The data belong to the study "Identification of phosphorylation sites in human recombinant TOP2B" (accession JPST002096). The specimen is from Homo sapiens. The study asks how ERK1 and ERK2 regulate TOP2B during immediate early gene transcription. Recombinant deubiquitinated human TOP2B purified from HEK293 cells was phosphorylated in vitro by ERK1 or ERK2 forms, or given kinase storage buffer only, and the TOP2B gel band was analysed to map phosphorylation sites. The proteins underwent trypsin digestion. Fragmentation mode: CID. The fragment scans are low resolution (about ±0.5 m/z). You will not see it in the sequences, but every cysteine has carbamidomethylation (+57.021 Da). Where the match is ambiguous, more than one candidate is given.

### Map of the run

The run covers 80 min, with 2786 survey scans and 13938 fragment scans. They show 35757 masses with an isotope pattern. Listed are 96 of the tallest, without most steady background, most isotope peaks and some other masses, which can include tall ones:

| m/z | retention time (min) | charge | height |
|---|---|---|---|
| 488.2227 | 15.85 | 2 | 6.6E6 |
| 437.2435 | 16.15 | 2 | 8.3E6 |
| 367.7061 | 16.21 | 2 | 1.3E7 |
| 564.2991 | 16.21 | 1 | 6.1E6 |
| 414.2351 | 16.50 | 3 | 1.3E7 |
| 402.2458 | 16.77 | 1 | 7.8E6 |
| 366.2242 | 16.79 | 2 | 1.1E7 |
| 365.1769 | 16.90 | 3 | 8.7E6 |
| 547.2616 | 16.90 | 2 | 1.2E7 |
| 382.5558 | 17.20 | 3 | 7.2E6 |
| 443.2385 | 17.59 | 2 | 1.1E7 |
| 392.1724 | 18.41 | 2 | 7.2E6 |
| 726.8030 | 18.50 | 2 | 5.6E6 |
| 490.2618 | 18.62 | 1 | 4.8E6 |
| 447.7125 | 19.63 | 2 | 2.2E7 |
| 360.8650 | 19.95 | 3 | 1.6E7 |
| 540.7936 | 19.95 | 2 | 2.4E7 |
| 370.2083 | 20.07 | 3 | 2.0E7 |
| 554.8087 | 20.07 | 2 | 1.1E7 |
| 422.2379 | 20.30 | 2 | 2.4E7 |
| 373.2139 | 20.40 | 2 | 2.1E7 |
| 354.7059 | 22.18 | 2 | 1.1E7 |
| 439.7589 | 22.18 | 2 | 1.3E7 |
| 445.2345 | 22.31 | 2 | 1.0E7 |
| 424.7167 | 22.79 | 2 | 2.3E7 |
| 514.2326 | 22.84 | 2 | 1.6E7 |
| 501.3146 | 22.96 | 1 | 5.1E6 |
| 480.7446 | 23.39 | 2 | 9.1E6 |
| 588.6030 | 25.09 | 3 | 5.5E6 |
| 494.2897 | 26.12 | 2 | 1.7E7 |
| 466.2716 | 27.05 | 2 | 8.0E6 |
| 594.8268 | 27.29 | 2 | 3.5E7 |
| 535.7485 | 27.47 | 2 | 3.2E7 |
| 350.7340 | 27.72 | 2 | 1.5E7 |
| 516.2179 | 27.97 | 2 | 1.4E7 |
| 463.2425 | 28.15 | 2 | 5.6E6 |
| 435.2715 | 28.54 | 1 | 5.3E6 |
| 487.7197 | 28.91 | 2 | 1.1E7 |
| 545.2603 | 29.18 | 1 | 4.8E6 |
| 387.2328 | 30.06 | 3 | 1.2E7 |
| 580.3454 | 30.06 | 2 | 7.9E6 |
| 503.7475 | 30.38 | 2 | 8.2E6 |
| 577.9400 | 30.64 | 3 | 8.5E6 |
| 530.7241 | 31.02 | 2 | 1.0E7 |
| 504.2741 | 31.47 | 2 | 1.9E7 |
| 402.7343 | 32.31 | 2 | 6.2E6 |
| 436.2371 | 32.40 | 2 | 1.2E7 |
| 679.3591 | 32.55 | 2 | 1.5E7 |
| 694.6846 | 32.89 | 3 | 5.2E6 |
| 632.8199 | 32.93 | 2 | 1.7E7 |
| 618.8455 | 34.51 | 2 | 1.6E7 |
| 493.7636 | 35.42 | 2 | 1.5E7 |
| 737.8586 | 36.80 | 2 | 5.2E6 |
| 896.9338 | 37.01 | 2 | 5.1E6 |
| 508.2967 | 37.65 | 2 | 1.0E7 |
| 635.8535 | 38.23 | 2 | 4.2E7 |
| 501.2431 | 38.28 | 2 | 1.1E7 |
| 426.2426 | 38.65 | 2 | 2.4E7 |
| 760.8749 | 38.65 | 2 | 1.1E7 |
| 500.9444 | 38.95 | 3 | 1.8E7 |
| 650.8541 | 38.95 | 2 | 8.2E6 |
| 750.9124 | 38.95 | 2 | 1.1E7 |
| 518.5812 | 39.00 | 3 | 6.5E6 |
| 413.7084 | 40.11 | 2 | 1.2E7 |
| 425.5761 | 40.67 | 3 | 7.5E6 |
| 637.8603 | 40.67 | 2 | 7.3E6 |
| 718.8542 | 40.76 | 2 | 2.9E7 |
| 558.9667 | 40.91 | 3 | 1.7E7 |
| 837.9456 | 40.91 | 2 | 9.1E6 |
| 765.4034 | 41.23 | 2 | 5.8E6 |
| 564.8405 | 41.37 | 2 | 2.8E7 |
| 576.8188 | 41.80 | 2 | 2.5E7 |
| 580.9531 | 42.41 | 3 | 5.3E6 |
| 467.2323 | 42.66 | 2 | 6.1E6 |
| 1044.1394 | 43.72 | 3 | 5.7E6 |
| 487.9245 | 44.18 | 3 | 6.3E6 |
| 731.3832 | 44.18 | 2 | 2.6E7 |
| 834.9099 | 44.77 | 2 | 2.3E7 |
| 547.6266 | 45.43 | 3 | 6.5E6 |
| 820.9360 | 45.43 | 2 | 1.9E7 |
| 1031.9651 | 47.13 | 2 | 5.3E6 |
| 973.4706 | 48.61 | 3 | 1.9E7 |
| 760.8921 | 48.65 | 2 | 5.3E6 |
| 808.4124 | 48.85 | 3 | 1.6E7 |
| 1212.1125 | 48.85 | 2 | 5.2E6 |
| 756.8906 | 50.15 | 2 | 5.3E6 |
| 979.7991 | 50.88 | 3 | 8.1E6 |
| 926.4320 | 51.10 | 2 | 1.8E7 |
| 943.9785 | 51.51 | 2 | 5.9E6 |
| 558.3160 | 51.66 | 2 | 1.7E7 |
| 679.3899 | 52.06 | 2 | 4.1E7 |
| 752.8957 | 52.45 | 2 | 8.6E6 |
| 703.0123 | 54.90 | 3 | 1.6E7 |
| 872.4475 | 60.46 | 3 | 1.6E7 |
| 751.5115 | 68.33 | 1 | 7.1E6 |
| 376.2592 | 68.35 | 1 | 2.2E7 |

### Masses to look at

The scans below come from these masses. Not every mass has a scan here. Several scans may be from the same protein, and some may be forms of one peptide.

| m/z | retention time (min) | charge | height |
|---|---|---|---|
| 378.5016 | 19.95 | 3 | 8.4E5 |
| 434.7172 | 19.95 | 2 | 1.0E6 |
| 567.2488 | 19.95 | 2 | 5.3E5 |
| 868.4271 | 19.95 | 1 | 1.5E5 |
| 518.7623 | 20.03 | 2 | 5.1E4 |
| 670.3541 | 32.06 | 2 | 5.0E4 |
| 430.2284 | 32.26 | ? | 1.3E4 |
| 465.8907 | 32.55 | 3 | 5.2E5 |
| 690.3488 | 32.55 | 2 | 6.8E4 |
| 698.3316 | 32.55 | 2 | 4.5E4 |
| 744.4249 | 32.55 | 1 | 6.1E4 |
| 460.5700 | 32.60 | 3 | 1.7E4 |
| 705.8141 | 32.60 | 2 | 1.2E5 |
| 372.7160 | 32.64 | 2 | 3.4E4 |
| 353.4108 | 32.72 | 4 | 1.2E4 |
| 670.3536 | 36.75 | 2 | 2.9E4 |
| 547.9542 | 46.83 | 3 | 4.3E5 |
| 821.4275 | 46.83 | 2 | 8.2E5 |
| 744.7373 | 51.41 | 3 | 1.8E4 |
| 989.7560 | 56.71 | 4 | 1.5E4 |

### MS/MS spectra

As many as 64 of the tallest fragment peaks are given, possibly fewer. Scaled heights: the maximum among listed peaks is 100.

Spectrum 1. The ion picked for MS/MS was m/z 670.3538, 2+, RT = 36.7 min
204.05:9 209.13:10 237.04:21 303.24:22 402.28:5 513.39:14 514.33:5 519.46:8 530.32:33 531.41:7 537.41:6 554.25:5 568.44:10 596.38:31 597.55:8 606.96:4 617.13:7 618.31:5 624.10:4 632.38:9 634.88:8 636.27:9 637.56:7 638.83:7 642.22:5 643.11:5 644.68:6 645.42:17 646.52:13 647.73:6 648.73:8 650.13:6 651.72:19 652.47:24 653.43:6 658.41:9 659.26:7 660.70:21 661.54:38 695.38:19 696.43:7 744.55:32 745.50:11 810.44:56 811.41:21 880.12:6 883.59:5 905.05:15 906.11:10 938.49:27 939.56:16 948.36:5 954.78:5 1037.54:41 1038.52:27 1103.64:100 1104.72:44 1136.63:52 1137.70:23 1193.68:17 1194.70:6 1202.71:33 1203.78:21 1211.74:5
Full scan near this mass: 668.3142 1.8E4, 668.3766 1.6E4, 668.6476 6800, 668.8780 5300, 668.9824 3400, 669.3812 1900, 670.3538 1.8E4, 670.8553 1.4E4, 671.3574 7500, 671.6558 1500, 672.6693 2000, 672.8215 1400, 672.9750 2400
Assigned peaks:
| m/z | ion |
|---|---|
| 1103.64 | y10 |
| 810.44 | b7 |
| 1136.63 | b10 |
| 1104.72 | y10 isotope |
| 1037.54 | b9 |
| 661.54 | p-H2O²⁺ |
| 1202.71 | y11 |
| 530.32 | y5 |
| 744.55 | y7 |
| 596.38 | b5 |
| 1038.52 | b9 isotope |
| 938.49 | b8 |
| 1137.70 | b10 isotope |
| 303.24 | y3 |
| 811.41 | b7 isotope |
| 1203.78 | y11 isotope |
| 237.04 | b2 |
| 695.38 | b6 |
| 645.42 | y6 |
| 1193.68 | b11 |
| 939.56 | b8 isotope |
| 513.39 | y5-NH3 |
| 745.50 | y7 isotope |
| 568.44 | a5 |
| 209.13 | a2 |
| 204.05 | y2 |
| 597.55 | b5 isotope |
| 519.46 | b9²⁺ |
| 696.43 | b6 isotope |
| 531.41 | y5 isotope |
| 1194.70 | b11 isotope |
| 514.33 | y5-NH3 isotope |
| 402.28 | y4 |
Assignment: HVD(-h2o)YVVDQVVGK
Assignment confidence: good, 85%
From: DNA topoisomerase 2-beta (TOP2B, Q02880)

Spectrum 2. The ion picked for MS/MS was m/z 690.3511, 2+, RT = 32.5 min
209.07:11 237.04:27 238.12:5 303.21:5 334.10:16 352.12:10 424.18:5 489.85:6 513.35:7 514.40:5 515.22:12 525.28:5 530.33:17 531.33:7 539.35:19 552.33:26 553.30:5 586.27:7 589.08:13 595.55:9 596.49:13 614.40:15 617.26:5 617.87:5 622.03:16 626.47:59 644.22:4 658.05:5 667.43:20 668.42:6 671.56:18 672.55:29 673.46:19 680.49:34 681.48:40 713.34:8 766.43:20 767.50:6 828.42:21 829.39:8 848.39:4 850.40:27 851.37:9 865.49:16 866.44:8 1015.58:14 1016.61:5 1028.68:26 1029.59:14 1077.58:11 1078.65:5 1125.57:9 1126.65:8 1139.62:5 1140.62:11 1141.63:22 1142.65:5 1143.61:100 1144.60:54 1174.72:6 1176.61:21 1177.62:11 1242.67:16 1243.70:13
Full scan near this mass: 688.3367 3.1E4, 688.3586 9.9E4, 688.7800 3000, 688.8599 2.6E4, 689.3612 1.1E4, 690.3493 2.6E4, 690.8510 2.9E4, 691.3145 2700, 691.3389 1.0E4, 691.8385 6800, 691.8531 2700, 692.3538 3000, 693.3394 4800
Relative to scan 1, this peptide measures about 39.99 Da heavier. Shared peaks include scan 1's b2, y3 and y5. Shifted by that mass, divided by the ion's charge: scan 1's b7 to 850.40, b9 to 1077.58, b9²⁺ to 539.35, b10 to 1176.61, y10 to 1143.61.
Assigned peaks:
| m/z | ion |
|---|---|
| 1143.61 | y10 |
| 1144.60 | y10 isotope |
| 681.48 | p-H2O²⁺ |
| 237.04 | b2 |
| 850.40 | b7 |
| 1028.68 | y9 |
| 1176.61 | b10 |
| 667.43 | y6 |
| 766.43 | y7 |
| 539.35 | b9²⁺ |
| 530.33 | y5 |
| 865.49 | y8 |
| 622.03 | y11²⁺ |
| 334.10 | b3-H2O or y6²⁺ |
| 1242.67 | y11 |
| 614.40 | b5 |
| 1029.59 | y9 isotope |
| 1243.70 | y11 isotope |
| 515.22 | b4 |
| 209.07 | a2 |
| 1077.58 | b9 |
| 1177.62 | b10 isotope |
| 352.12 | b3 |
| 851.37 | b7 isotope |
| 1125.57 | y10-H2O |
| 713.34 | b6 |
| 866.44 | y8 isotope |
| 531.33 | y5 isotope |
| 513.35 | y5-NH3 |
| 586.27 | a5 |
| 767.50 | y7 isotope |
| 668.42 | y6 isotope |
| 489.85 | b8²⁺ |
| 303.21 | y3 |
| 1078.65 | b9 isotope |
| 848.39 | y8-NH3 |
Assignment: HVDYVVDQVVGK + a sodium ion in place of a proton (+21.982 Da) (site open)
Assignment confidence: good, 90%
From: DNA topoisomerase 2-beta (TOP2B, Q02880)

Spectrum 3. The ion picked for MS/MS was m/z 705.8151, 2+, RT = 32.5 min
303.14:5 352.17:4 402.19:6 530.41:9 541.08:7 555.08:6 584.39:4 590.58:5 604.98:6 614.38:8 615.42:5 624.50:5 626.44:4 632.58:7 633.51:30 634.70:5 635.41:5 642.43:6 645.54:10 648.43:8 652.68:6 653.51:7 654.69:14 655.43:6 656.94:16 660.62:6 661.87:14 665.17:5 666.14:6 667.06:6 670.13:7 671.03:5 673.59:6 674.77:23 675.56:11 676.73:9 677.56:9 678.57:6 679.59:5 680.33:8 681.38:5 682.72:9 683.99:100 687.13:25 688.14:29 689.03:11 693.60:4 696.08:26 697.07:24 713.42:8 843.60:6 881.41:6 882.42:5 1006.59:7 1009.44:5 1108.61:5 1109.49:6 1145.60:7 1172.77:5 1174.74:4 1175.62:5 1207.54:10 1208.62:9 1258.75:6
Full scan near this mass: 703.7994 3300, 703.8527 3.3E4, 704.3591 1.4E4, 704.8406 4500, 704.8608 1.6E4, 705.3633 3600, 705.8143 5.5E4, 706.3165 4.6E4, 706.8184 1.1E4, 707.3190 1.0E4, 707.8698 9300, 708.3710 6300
Assigned peaks:
| m/z | ion |
|---|---|
| 1207.54 | b10 |
| 645.54 | y6 |
| 1208.62 | b10 isotope |
| 530.41 | y5 |
| 1006.59 | y9 |
| 881.41 | b7 |
| 402.19 | y4 |
| 843.60 | y8 |
| 1009.44 | b8 |
| 1108.61 | b9 |
| 303.14 | y3 |
| 1174.74 | y10 |
Assignment: HVDYVVDQVVGK and an iron(III) ion in place of three protons (+52.911 Da), position not fixed by the fragments
Assignment confidence: tentative, 40%
From: DNA topoisomerase 2-beta (TOP2B, Q02880), if the peptide is right

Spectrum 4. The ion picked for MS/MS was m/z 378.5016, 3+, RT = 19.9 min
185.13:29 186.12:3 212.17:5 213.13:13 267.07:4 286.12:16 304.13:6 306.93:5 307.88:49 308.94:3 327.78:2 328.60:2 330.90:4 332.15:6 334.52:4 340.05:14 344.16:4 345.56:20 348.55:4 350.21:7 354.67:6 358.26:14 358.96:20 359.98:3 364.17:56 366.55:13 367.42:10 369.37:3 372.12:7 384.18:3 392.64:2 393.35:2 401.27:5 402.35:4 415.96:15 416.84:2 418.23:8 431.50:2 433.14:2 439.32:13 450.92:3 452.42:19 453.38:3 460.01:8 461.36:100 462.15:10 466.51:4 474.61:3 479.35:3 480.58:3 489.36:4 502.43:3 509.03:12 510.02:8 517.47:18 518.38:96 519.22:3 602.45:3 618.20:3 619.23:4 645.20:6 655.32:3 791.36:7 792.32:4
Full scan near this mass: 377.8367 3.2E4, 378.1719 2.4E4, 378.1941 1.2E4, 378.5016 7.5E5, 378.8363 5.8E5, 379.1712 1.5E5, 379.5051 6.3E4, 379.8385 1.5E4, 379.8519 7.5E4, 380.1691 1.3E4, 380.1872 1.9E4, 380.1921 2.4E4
Assigned peaks:
| m/z | ion |
|---|---|
| 461.36 | y7²⁺ |
| 307.88 | y7³⁺ |
| 185.13 | a2 |
| 345.56 | y8³⁺ |
| 358.96 | b6²⁺ |
| 517.47 | y8²⁺ |
| 286.12 | y2-H2O |
| 415.96 | b7²⁺ |
| 213.13 | b2 |
| 418.23 | y3 |
| 350.21 | b3 |
| 645.20 | b5 |
| 304.13 | y2 |
| 489.36 | y4 |
| 602.45 | y5 |
| 392.64 | y6²⁺ |
Assignment: VIHELANER with an iron(III) ion in place of three protons (+52.911 Da); the site is not settled
Assignment confidence: good, 90%
From: DNA topoisomerase 2-beta (TOP2B, Q02880)

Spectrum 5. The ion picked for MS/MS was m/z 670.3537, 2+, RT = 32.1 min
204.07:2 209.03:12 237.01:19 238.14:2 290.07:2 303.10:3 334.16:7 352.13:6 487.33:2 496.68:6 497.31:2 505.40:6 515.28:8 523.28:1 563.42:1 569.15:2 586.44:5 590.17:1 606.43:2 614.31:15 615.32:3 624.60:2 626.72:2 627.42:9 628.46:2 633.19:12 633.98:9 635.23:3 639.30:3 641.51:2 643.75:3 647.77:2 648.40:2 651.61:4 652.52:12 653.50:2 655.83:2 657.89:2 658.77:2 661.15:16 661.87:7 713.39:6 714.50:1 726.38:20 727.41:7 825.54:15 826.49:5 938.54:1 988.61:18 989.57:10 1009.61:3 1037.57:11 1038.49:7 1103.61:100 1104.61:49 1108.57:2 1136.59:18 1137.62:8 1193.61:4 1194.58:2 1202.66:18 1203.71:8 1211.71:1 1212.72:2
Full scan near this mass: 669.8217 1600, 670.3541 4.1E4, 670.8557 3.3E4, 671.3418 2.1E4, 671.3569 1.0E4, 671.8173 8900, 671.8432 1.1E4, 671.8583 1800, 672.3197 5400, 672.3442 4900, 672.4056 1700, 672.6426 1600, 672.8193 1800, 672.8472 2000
The same precursor as scan 1, but 5 min earlier. A modification may sit on another residue here, which would move the fragments between the two sites. Shared peaks include that scan's b8, b9, b10, b11, y2, y3, y10 and y11.
Assigned peaks:
| m/z | ion |
|---|---|
| 1103.61 | y10 |
| 1104.61 | y10 isotope |
| 726.38 | y7 |
| 237.01 | b2 |
| 988.61 | y9 |
| 1136.59 | b10 |
| 1202.66 | y11 |
| 661.15 | p-H2O²⁺ |
| 614.31 | b5 |
| 825.54 | y8 |
| 209.03 | a2 |
| 1037.57 | b9 |
| 989.57 | y9 isotope |
| 627.42 | y6 |
| 1137.62 | b10 isotope |
| 515.28 | b4 |
| 1203.71 | y11 isotope |
| 727.41 | y7 isotope |
| 334.16 | b3-H2O |
| 1038.49 | b9 isotope |
| 352.13 | b3 |
| 713.39 | b6 |
| 826.49 | y8 isotope |
| 586.44 | a5 |
| 1193.61 | b11 |
| 615.32 | b5 isotope |
| 303.10 | y3 |
| 1009.61 | a9 |
| 497.31 | b4-H2O |
| 487.33 | a4 |
| 628.46 | y6 isotope |
| 204.07 | y2 |
| 1194.58 | b11 isotope |
| 714.50 | b6 isotope |
| 938.54 | b8 |
Assignment: HVDYVVD(-h2o)QVVGK
Assignment confidence: good, 85%
From: DNA topoisomerase 2-beta (TOP2B, Q02880)

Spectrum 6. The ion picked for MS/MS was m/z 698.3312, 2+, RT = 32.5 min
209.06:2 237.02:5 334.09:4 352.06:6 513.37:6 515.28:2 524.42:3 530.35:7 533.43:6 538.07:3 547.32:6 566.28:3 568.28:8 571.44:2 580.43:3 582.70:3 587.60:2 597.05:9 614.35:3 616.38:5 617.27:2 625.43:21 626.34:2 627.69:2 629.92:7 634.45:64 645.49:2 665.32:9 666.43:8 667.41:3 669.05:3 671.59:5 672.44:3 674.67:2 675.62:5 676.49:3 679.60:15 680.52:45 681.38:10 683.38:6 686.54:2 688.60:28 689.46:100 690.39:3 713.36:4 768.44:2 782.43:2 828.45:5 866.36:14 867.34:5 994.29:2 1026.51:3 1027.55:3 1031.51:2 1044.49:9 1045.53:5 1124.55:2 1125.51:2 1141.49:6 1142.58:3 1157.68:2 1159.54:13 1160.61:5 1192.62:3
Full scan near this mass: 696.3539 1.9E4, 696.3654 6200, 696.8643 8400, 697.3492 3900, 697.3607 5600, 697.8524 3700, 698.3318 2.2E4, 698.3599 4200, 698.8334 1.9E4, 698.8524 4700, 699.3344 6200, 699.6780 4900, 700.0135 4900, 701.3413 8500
Compared with scan 2, this peptide measures about 15.96 Da heavier. The peaks in common include scan 2's b4, b5, b6 and y5. Shifted by that mass: that scan's b7 to 866.36, b10 to 1192.62, y6 to 683.38, y7 to 782.43, y9 to 1044.49.
Assigned peaks:
| m/z | ion |
|---|---|
| 689.46 | p-H2O²⁺ |
| 625.43 | b11²⁺ |
| 866.36 | b7 |
| 1159.54 | y10 |
| 597.05 | b10²⁺ |
| 665.32 | y6-H2O |
| 1044.49 | y9 |
| 530.35 | y5 |
| 629.92 | y11²⁺ |
| 683.38 | y6 |
| 513.37 | y5-NH3 |
| 1141.49 | y10-H2O |
| 1160.61 | y10 isotope |
| 1045.53 | y9 isotope |
| 867.34 | b7 isotope |
| 334.09 | b3-H2O |
| 713.36 | b6 |
| 614.35 | b5 |
| 1192.62 | b10 |
| 1026.51 | y9-H2O |
| 209.06 | a2 |
| 515.28 | b4 |
| 782.43 | y7 |
Assignment: HVDYVVDQVVGK plus a calcium ion in place of two protons (+37.947 Da), site not determined
Assignment confidence: good, 90%
From: DNA topoisomerase 2-beta (TOP2B, Q02880)

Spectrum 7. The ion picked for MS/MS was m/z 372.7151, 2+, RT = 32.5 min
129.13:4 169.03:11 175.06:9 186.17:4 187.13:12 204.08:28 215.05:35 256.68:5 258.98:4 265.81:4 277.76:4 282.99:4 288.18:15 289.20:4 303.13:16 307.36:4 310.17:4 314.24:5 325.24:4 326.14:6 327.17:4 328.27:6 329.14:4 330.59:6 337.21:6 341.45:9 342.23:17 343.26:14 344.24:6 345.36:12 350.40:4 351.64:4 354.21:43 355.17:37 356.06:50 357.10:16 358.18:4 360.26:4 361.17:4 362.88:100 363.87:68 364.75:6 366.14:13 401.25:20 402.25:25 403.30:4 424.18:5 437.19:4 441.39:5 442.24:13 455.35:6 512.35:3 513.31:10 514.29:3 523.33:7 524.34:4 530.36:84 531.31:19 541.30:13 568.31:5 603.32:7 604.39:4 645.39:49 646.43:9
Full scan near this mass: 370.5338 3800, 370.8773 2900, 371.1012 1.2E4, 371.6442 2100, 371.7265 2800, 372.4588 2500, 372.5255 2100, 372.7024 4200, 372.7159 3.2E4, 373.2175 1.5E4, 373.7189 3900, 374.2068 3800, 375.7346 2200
Compared with scan 5, the neutral mass is about 595.28 Da lighter. Shared peaks include that scan's y2 and y3. Shifted by that mass: scan 5's b9 to 442.24 (b4 here), b10 to 541.30 (b5 here).
Assigned peaks:
| m/z | ion |
|---|---|
| 530.36 | y5 |
| 645.39 | y6 |
| 215.05 | b2 |
| 204.08 | y2 |
| 402.25 | y4 |
| 531.31 | y5 isotope |
| 303.13 | y3 |
| 541.30 | b5 |
| 442.24 | b4 |
| 187.13 | a2 or y2-NH3 |
| 513.31 | y5-NH3 or a5 |
| 646.43 | y6 isotope |
| 523.33 | b5-H2O |
| 326.14 | b3-NH3 |
| 424.18 | b4-H2O |
| 186.17 | y2-H2O |
| 325.24 | b3-H2O |
| 129.13 | y1-H2O |
| 403.30 | y4 isotope |
| 512.35 | y5-H2O |
Assignment: VDQVVGK
Assignment confidence: firm, 99%
From: DNA topoisomerase 2-beta (TOP2B, Q02880)

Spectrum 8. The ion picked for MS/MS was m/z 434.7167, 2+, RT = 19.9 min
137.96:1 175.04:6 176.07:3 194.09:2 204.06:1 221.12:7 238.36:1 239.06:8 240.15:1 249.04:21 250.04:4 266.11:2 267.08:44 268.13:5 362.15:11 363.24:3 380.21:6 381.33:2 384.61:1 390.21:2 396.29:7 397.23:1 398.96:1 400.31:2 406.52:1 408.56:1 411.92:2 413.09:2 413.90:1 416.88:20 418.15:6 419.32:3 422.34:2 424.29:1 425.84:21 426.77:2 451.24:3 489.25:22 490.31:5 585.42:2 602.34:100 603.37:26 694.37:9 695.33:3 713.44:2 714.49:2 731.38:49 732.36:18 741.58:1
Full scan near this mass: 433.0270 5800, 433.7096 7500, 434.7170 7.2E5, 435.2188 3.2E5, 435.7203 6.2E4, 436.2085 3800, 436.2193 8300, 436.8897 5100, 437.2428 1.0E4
Relative to scan 4, this peptide measures about 265.06 Da lighter. The two peak together, so the shorter may have broken off the longer in the ion source. The peaks in common include scan 4's y3, y4 and y5. Moved by the same mass: that scan's b5 to 380.21 (b3 here).
Assigned peaks:
| m/z | ion |
|---|---|
| 602.34 | y5 |
| 731.38 | y6 |
| 267.08 | b2 |
| 603.37 | y5 isotope |
| 489.25 | y4 |
| 425.84 | p-H2O²⁺ |
| 249.04 | b2-H2O |
| 732.36 | y6 isotope |
| 362.15 | b3-H2O |
| 694.37 | b6 |
| 239.06 | a2 |
| 380.21 | b3 |
| 175.04 | y1 |
| 418.15 | y3 |
| 490.31 | y4 isotope |
| 695.33 | b6 isotope |
| 363.24 | b3-H2O isotope |
| 451.24 | b4 |
| 713.44 | y6-H2O |
| 381.33 | b3 isotope |
Assignment: HELANER
Assignment confidence: firm, 99%
From: DNA topoisomerase 2-beta (TOP2B, Q02880)

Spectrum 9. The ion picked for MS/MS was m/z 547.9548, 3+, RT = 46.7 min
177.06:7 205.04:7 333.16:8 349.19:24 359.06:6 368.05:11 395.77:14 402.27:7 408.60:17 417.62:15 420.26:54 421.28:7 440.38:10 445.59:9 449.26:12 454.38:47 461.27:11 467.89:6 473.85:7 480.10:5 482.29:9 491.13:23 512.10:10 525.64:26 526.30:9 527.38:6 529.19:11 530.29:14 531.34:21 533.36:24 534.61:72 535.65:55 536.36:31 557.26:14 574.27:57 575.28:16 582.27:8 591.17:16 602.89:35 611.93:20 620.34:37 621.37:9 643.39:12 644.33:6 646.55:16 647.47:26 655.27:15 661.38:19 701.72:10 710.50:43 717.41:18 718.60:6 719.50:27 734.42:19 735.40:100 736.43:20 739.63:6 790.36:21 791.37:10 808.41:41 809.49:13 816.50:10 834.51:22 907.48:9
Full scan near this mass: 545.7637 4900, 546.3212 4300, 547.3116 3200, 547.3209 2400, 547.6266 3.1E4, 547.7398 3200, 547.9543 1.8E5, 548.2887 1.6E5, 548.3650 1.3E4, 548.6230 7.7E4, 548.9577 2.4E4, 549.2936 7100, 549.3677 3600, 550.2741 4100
Assigned peaks:
| m/z | ion |
|---|---|
| 735.40 | y7 |
| 534.61 | y10²⁺ |
| 574.27 | b5 |
| 420.26 | y4 |
| 454.38 | b8²⁺ |
| 710.50 | y13-H2O²⁺ |
| 808.41 | b7 |
| 620.34 | y6 |
| 602.89 | b11-H2O²⁺ |
| 719.50 | y13²⁺ |
| 647.47 | b12²⁺ |
| 349.19 | y3 |
| 533.36 | y5 |
| 834.51 | y8 |
| 790.36 | b7-H2O |
| 736.43 | y7 isotope |
| 611.93 | b11²⁺ |
| 661.38 | b6 |
| 717.41 | y7-H2O |
| 575.28 | b5 isotope |
| 655.27 | y12²⁺ |
| 395.77 | b7-H2O²⁺ |
| 557.26 | b5-NH3 |
| 809.49 | b7 isotope |
| 461.27 | b4 |
| 791.37 | b7-H2O isotope |
| 816.50 | y8-H2O |
| 512.10 | b9²⁺ |
| 621.37 | y6 isotope |
| 907.48 | b8 |
| 333.16 | b3 |
| 177.06 | a2 |
| 421.28 | y4 isotope |
| 205.04 | b2 |
| 402.27 | y4-H2O |
| 718.60 | y7-H2O isotope |
Assignment: GFQQISFVN(deam)SIATTK
Assignment confidence: firm, 99%
From: DNA topoisomerase 2-beta (TOP2B, Q02880)

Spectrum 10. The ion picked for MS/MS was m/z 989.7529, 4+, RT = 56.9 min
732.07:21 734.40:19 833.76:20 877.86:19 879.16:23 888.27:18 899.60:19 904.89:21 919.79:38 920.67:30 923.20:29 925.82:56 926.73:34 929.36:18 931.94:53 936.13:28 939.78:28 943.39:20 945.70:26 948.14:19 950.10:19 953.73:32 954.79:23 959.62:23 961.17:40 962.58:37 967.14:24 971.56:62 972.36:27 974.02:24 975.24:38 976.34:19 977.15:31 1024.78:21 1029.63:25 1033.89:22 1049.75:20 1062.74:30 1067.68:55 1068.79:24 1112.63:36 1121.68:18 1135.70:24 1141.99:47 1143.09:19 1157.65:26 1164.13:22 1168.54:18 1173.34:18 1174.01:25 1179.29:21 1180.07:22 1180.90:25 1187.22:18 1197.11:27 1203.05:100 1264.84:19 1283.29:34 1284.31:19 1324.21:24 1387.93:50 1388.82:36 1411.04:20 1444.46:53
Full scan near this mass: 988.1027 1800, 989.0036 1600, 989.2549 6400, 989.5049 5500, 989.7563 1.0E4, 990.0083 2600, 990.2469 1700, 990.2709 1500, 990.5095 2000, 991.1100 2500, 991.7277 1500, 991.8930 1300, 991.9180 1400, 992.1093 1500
Assigned peaks:
| m/z | ion |
|---|---|
| 1203.05 | y31³⁺ |
| 1067.68 | y10 |
| 1141.99 | b29³⁺ |
| 1062.74 | b9 |
| 1068.79 | y10 isotope |
| 732.07 | b12²⁺ |
| 734.40 | y7 |
| 1187.22 | b20²⁺ |
Assignment: VIHELANERWDVCLTLSEKGFQQISFVNSIATTK plus a sodium ion in place of a proton (+21.982 Da), site not determined
Assignment confidence: tentative, 40%
From: DNA topoisomerase 2-beta (TOP2B, Q02880), if the peptide is right

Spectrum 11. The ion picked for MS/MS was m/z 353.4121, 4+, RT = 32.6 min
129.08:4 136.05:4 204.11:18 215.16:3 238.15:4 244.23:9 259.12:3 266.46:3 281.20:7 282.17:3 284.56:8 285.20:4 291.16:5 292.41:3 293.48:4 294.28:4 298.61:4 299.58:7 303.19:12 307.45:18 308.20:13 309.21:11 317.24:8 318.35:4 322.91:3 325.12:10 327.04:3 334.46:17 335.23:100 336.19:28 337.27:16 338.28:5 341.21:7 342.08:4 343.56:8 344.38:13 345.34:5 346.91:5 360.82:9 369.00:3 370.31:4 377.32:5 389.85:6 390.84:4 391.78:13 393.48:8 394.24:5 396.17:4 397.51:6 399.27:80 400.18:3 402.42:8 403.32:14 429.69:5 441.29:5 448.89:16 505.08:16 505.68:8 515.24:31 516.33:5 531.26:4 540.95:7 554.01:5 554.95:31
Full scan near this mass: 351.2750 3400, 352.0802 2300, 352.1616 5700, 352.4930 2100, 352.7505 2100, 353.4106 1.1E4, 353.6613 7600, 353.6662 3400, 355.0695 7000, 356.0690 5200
Relative to scan 2, the neutral mass is about 30.93 Da heavier. The peaks in common include scan 2's b4 and y3. Moved by the same mass, divided by the ion's charge: that scan's b8²⁺ to 505.08, b9²⁺ to 554.95.
Assigned peaks:
| m/z | ion |
|---|---|
| 399.27 | y7²⁺ |
| 554.95 | b9²⁺ |
| 515.24 | b4 |
| 204.11 | y2 |
| 505.08 | b8²⁺ |
| 448.89 | y8²⁺ |
| 303.19 | y3 |
| 402.42 | y4 |
| 516.33 | b4 isotope |
| 136.05 | imm(Y) |
Assignment: HVDYVVDQVVGK and an iron(III) ion in place of three protons (+52.911 Da), position not fixed by the fragments
Assignment confidence: good, 90%
From: DNA topoisomerase 2-beta (TOP2B, Q02880)

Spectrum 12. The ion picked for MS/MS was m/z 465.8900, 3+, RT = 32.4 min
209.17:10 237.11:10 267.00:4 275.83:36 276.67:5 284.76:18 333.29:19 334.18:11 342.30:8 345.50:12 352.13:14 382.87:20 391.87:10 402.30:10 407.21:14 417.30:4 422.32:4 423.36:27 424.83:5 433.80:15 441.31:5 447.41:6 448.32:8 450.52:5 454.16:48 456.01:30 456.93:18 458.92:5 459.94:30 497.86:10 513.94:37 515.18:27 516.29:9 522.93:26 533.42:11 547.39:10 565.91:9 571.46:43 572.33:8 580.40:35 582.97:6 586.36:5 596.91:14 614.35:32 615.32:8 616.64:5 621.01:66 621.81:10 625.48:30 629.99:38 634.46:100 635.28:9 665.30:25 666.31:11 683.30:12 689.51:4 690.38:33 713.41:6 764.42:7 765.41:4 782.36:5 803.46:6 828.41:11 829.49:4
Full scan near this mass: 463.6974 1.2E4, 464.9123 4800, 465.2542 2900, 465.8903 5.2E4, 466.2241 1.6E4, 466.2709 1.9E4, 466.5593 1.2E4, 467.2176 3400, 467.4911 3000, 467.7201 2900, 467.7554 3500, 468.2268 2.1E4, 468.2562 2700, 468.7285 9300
Same neutral mass as scan 6, at another charge and at about the same time. Recurring here: scan 6's b5, b6, b10²⁺, b11²⁺, y6, y7 and y11²⁺.
Assigned peaks:
| m/z | ion |
|---|---|
| 629.99 | y11²⁺ |
| 580.40 | y10²⁺ |
| 614.35 | b5 |
| 459.94 | p-H2O³⁺ |
| 625.48 | b11²⁺ |
| 522.93 | y9²⁺ |
| 433.80 | b7²⁺ |
| 596.91 | b10²⁺ |
| 352.13 | b3 |
| 683.30 | y6 |
| 209.17 | a2 |
| 237.11 | b2 |
| 391.87 | y7²⁺ |
| 497.86 | b8²⁺ |
| 547.39 | b9²⁺ |
| 402.30 | y4 |
| 615.32 | b5 isotope |
| 342.30 | y6²⁺ |
| 713.41 | b6 |
| 782.36 | y7 |
| 441.31 | y8²⁺ |
Assignment: HVDYVVDQVVGK with a calcium ion in place of two protons (+37.947 Da); the site is not settled
Assignment confidence: good, 90%
From: DNA topoisomerase 2-beta (TOP2B, Q02880)

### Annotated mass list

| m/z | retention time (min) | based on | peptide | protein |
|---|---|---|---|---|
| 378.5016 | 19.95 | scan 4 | VIHELANER plus an iron(III) ion in place of three protons (+52.911 Da), site not determined | TOP2B |
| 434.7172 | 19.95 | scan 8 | HELANER | TOP2B |
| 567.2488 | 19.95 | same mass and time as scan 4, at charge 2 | VIHELANER and an iron(III) ion in place of three protons (+52.911 Da), position not fixed by the fragments | TOP2B |
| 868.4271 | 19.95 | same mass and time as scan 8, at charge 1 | HELANER | TOP2B |
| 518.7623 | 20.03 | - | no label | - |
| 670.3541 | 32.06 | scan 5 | HVDYVVD(-h2o)QVVGK | TOP2B |
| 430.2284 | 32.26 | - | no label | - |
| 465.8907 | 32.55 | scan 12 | HVDYVVDQVVGK with a calcium ion in place of two protons (+37.947 Da) (unlocalised) | TOP2B |
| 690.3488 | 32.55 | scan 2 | HVDYVVDQVVGK and a sodium ion in place of a proton (+21.982 Da), position not fixed by the fragments | TOP2B |
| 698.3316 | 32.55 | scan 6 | HVDYVVDQVVGK with a calcium ion in place of two protons (+37.947 Da) (unlocalised) | TOP2B |
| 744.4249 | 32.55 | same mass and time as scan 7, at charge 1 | VDQVVGK | TOP2B |
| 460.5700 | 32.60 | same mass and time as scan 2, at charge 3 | HVDYVVDQVVGK and a sodium ion in place of a proton (+21.982 Da), position not fixed by the fragments | TOP2B |
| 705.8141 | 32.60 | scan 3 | HVDYVVDQVVGK and an iron(III) ion in place of three protons (+52.911 Da), position not fixed by the fragments (only a guess) | TOP2B, if the peptide is right |
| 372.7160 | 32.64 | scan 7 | VDQVVGK | TOP2B |
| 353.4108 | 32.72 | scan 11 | HVDYVVDQVVGK with an iron(III) ion in place of three protons (+52.911 Da); the site is not settled | TOP2B |
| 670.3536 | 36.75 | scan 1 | HVD(-h2o)YVVDQVVGK | TOP2B |
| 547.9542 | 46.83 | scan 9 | GFQQISFVN(deam)SIATTK | TOP2B |
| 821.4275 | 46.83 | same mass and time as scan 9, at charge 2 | GFQQISFVN(deam)SIATTK | TOP2B |
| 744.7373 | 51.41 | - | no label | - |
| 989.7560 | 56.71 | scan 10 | VIHELANERWDVCLTLSEKGFQQISFVNSIATTK with a sodium ion in place of a proton (+21.982 Da) (unlocalised) (only a guess) | TOP2B, if the peptide is right |

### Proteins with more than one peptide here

- Scans 1, 2, 4, 5, 6, 7, 8, 9, 11 and 12: 5 peptides of DNA topoisomerase 2-beta (TOP2B, Q02880). These scans cover residues 309-317, 328-342 and 346-357 of its 1626 residues. Scans 3 and 10 may belong here too.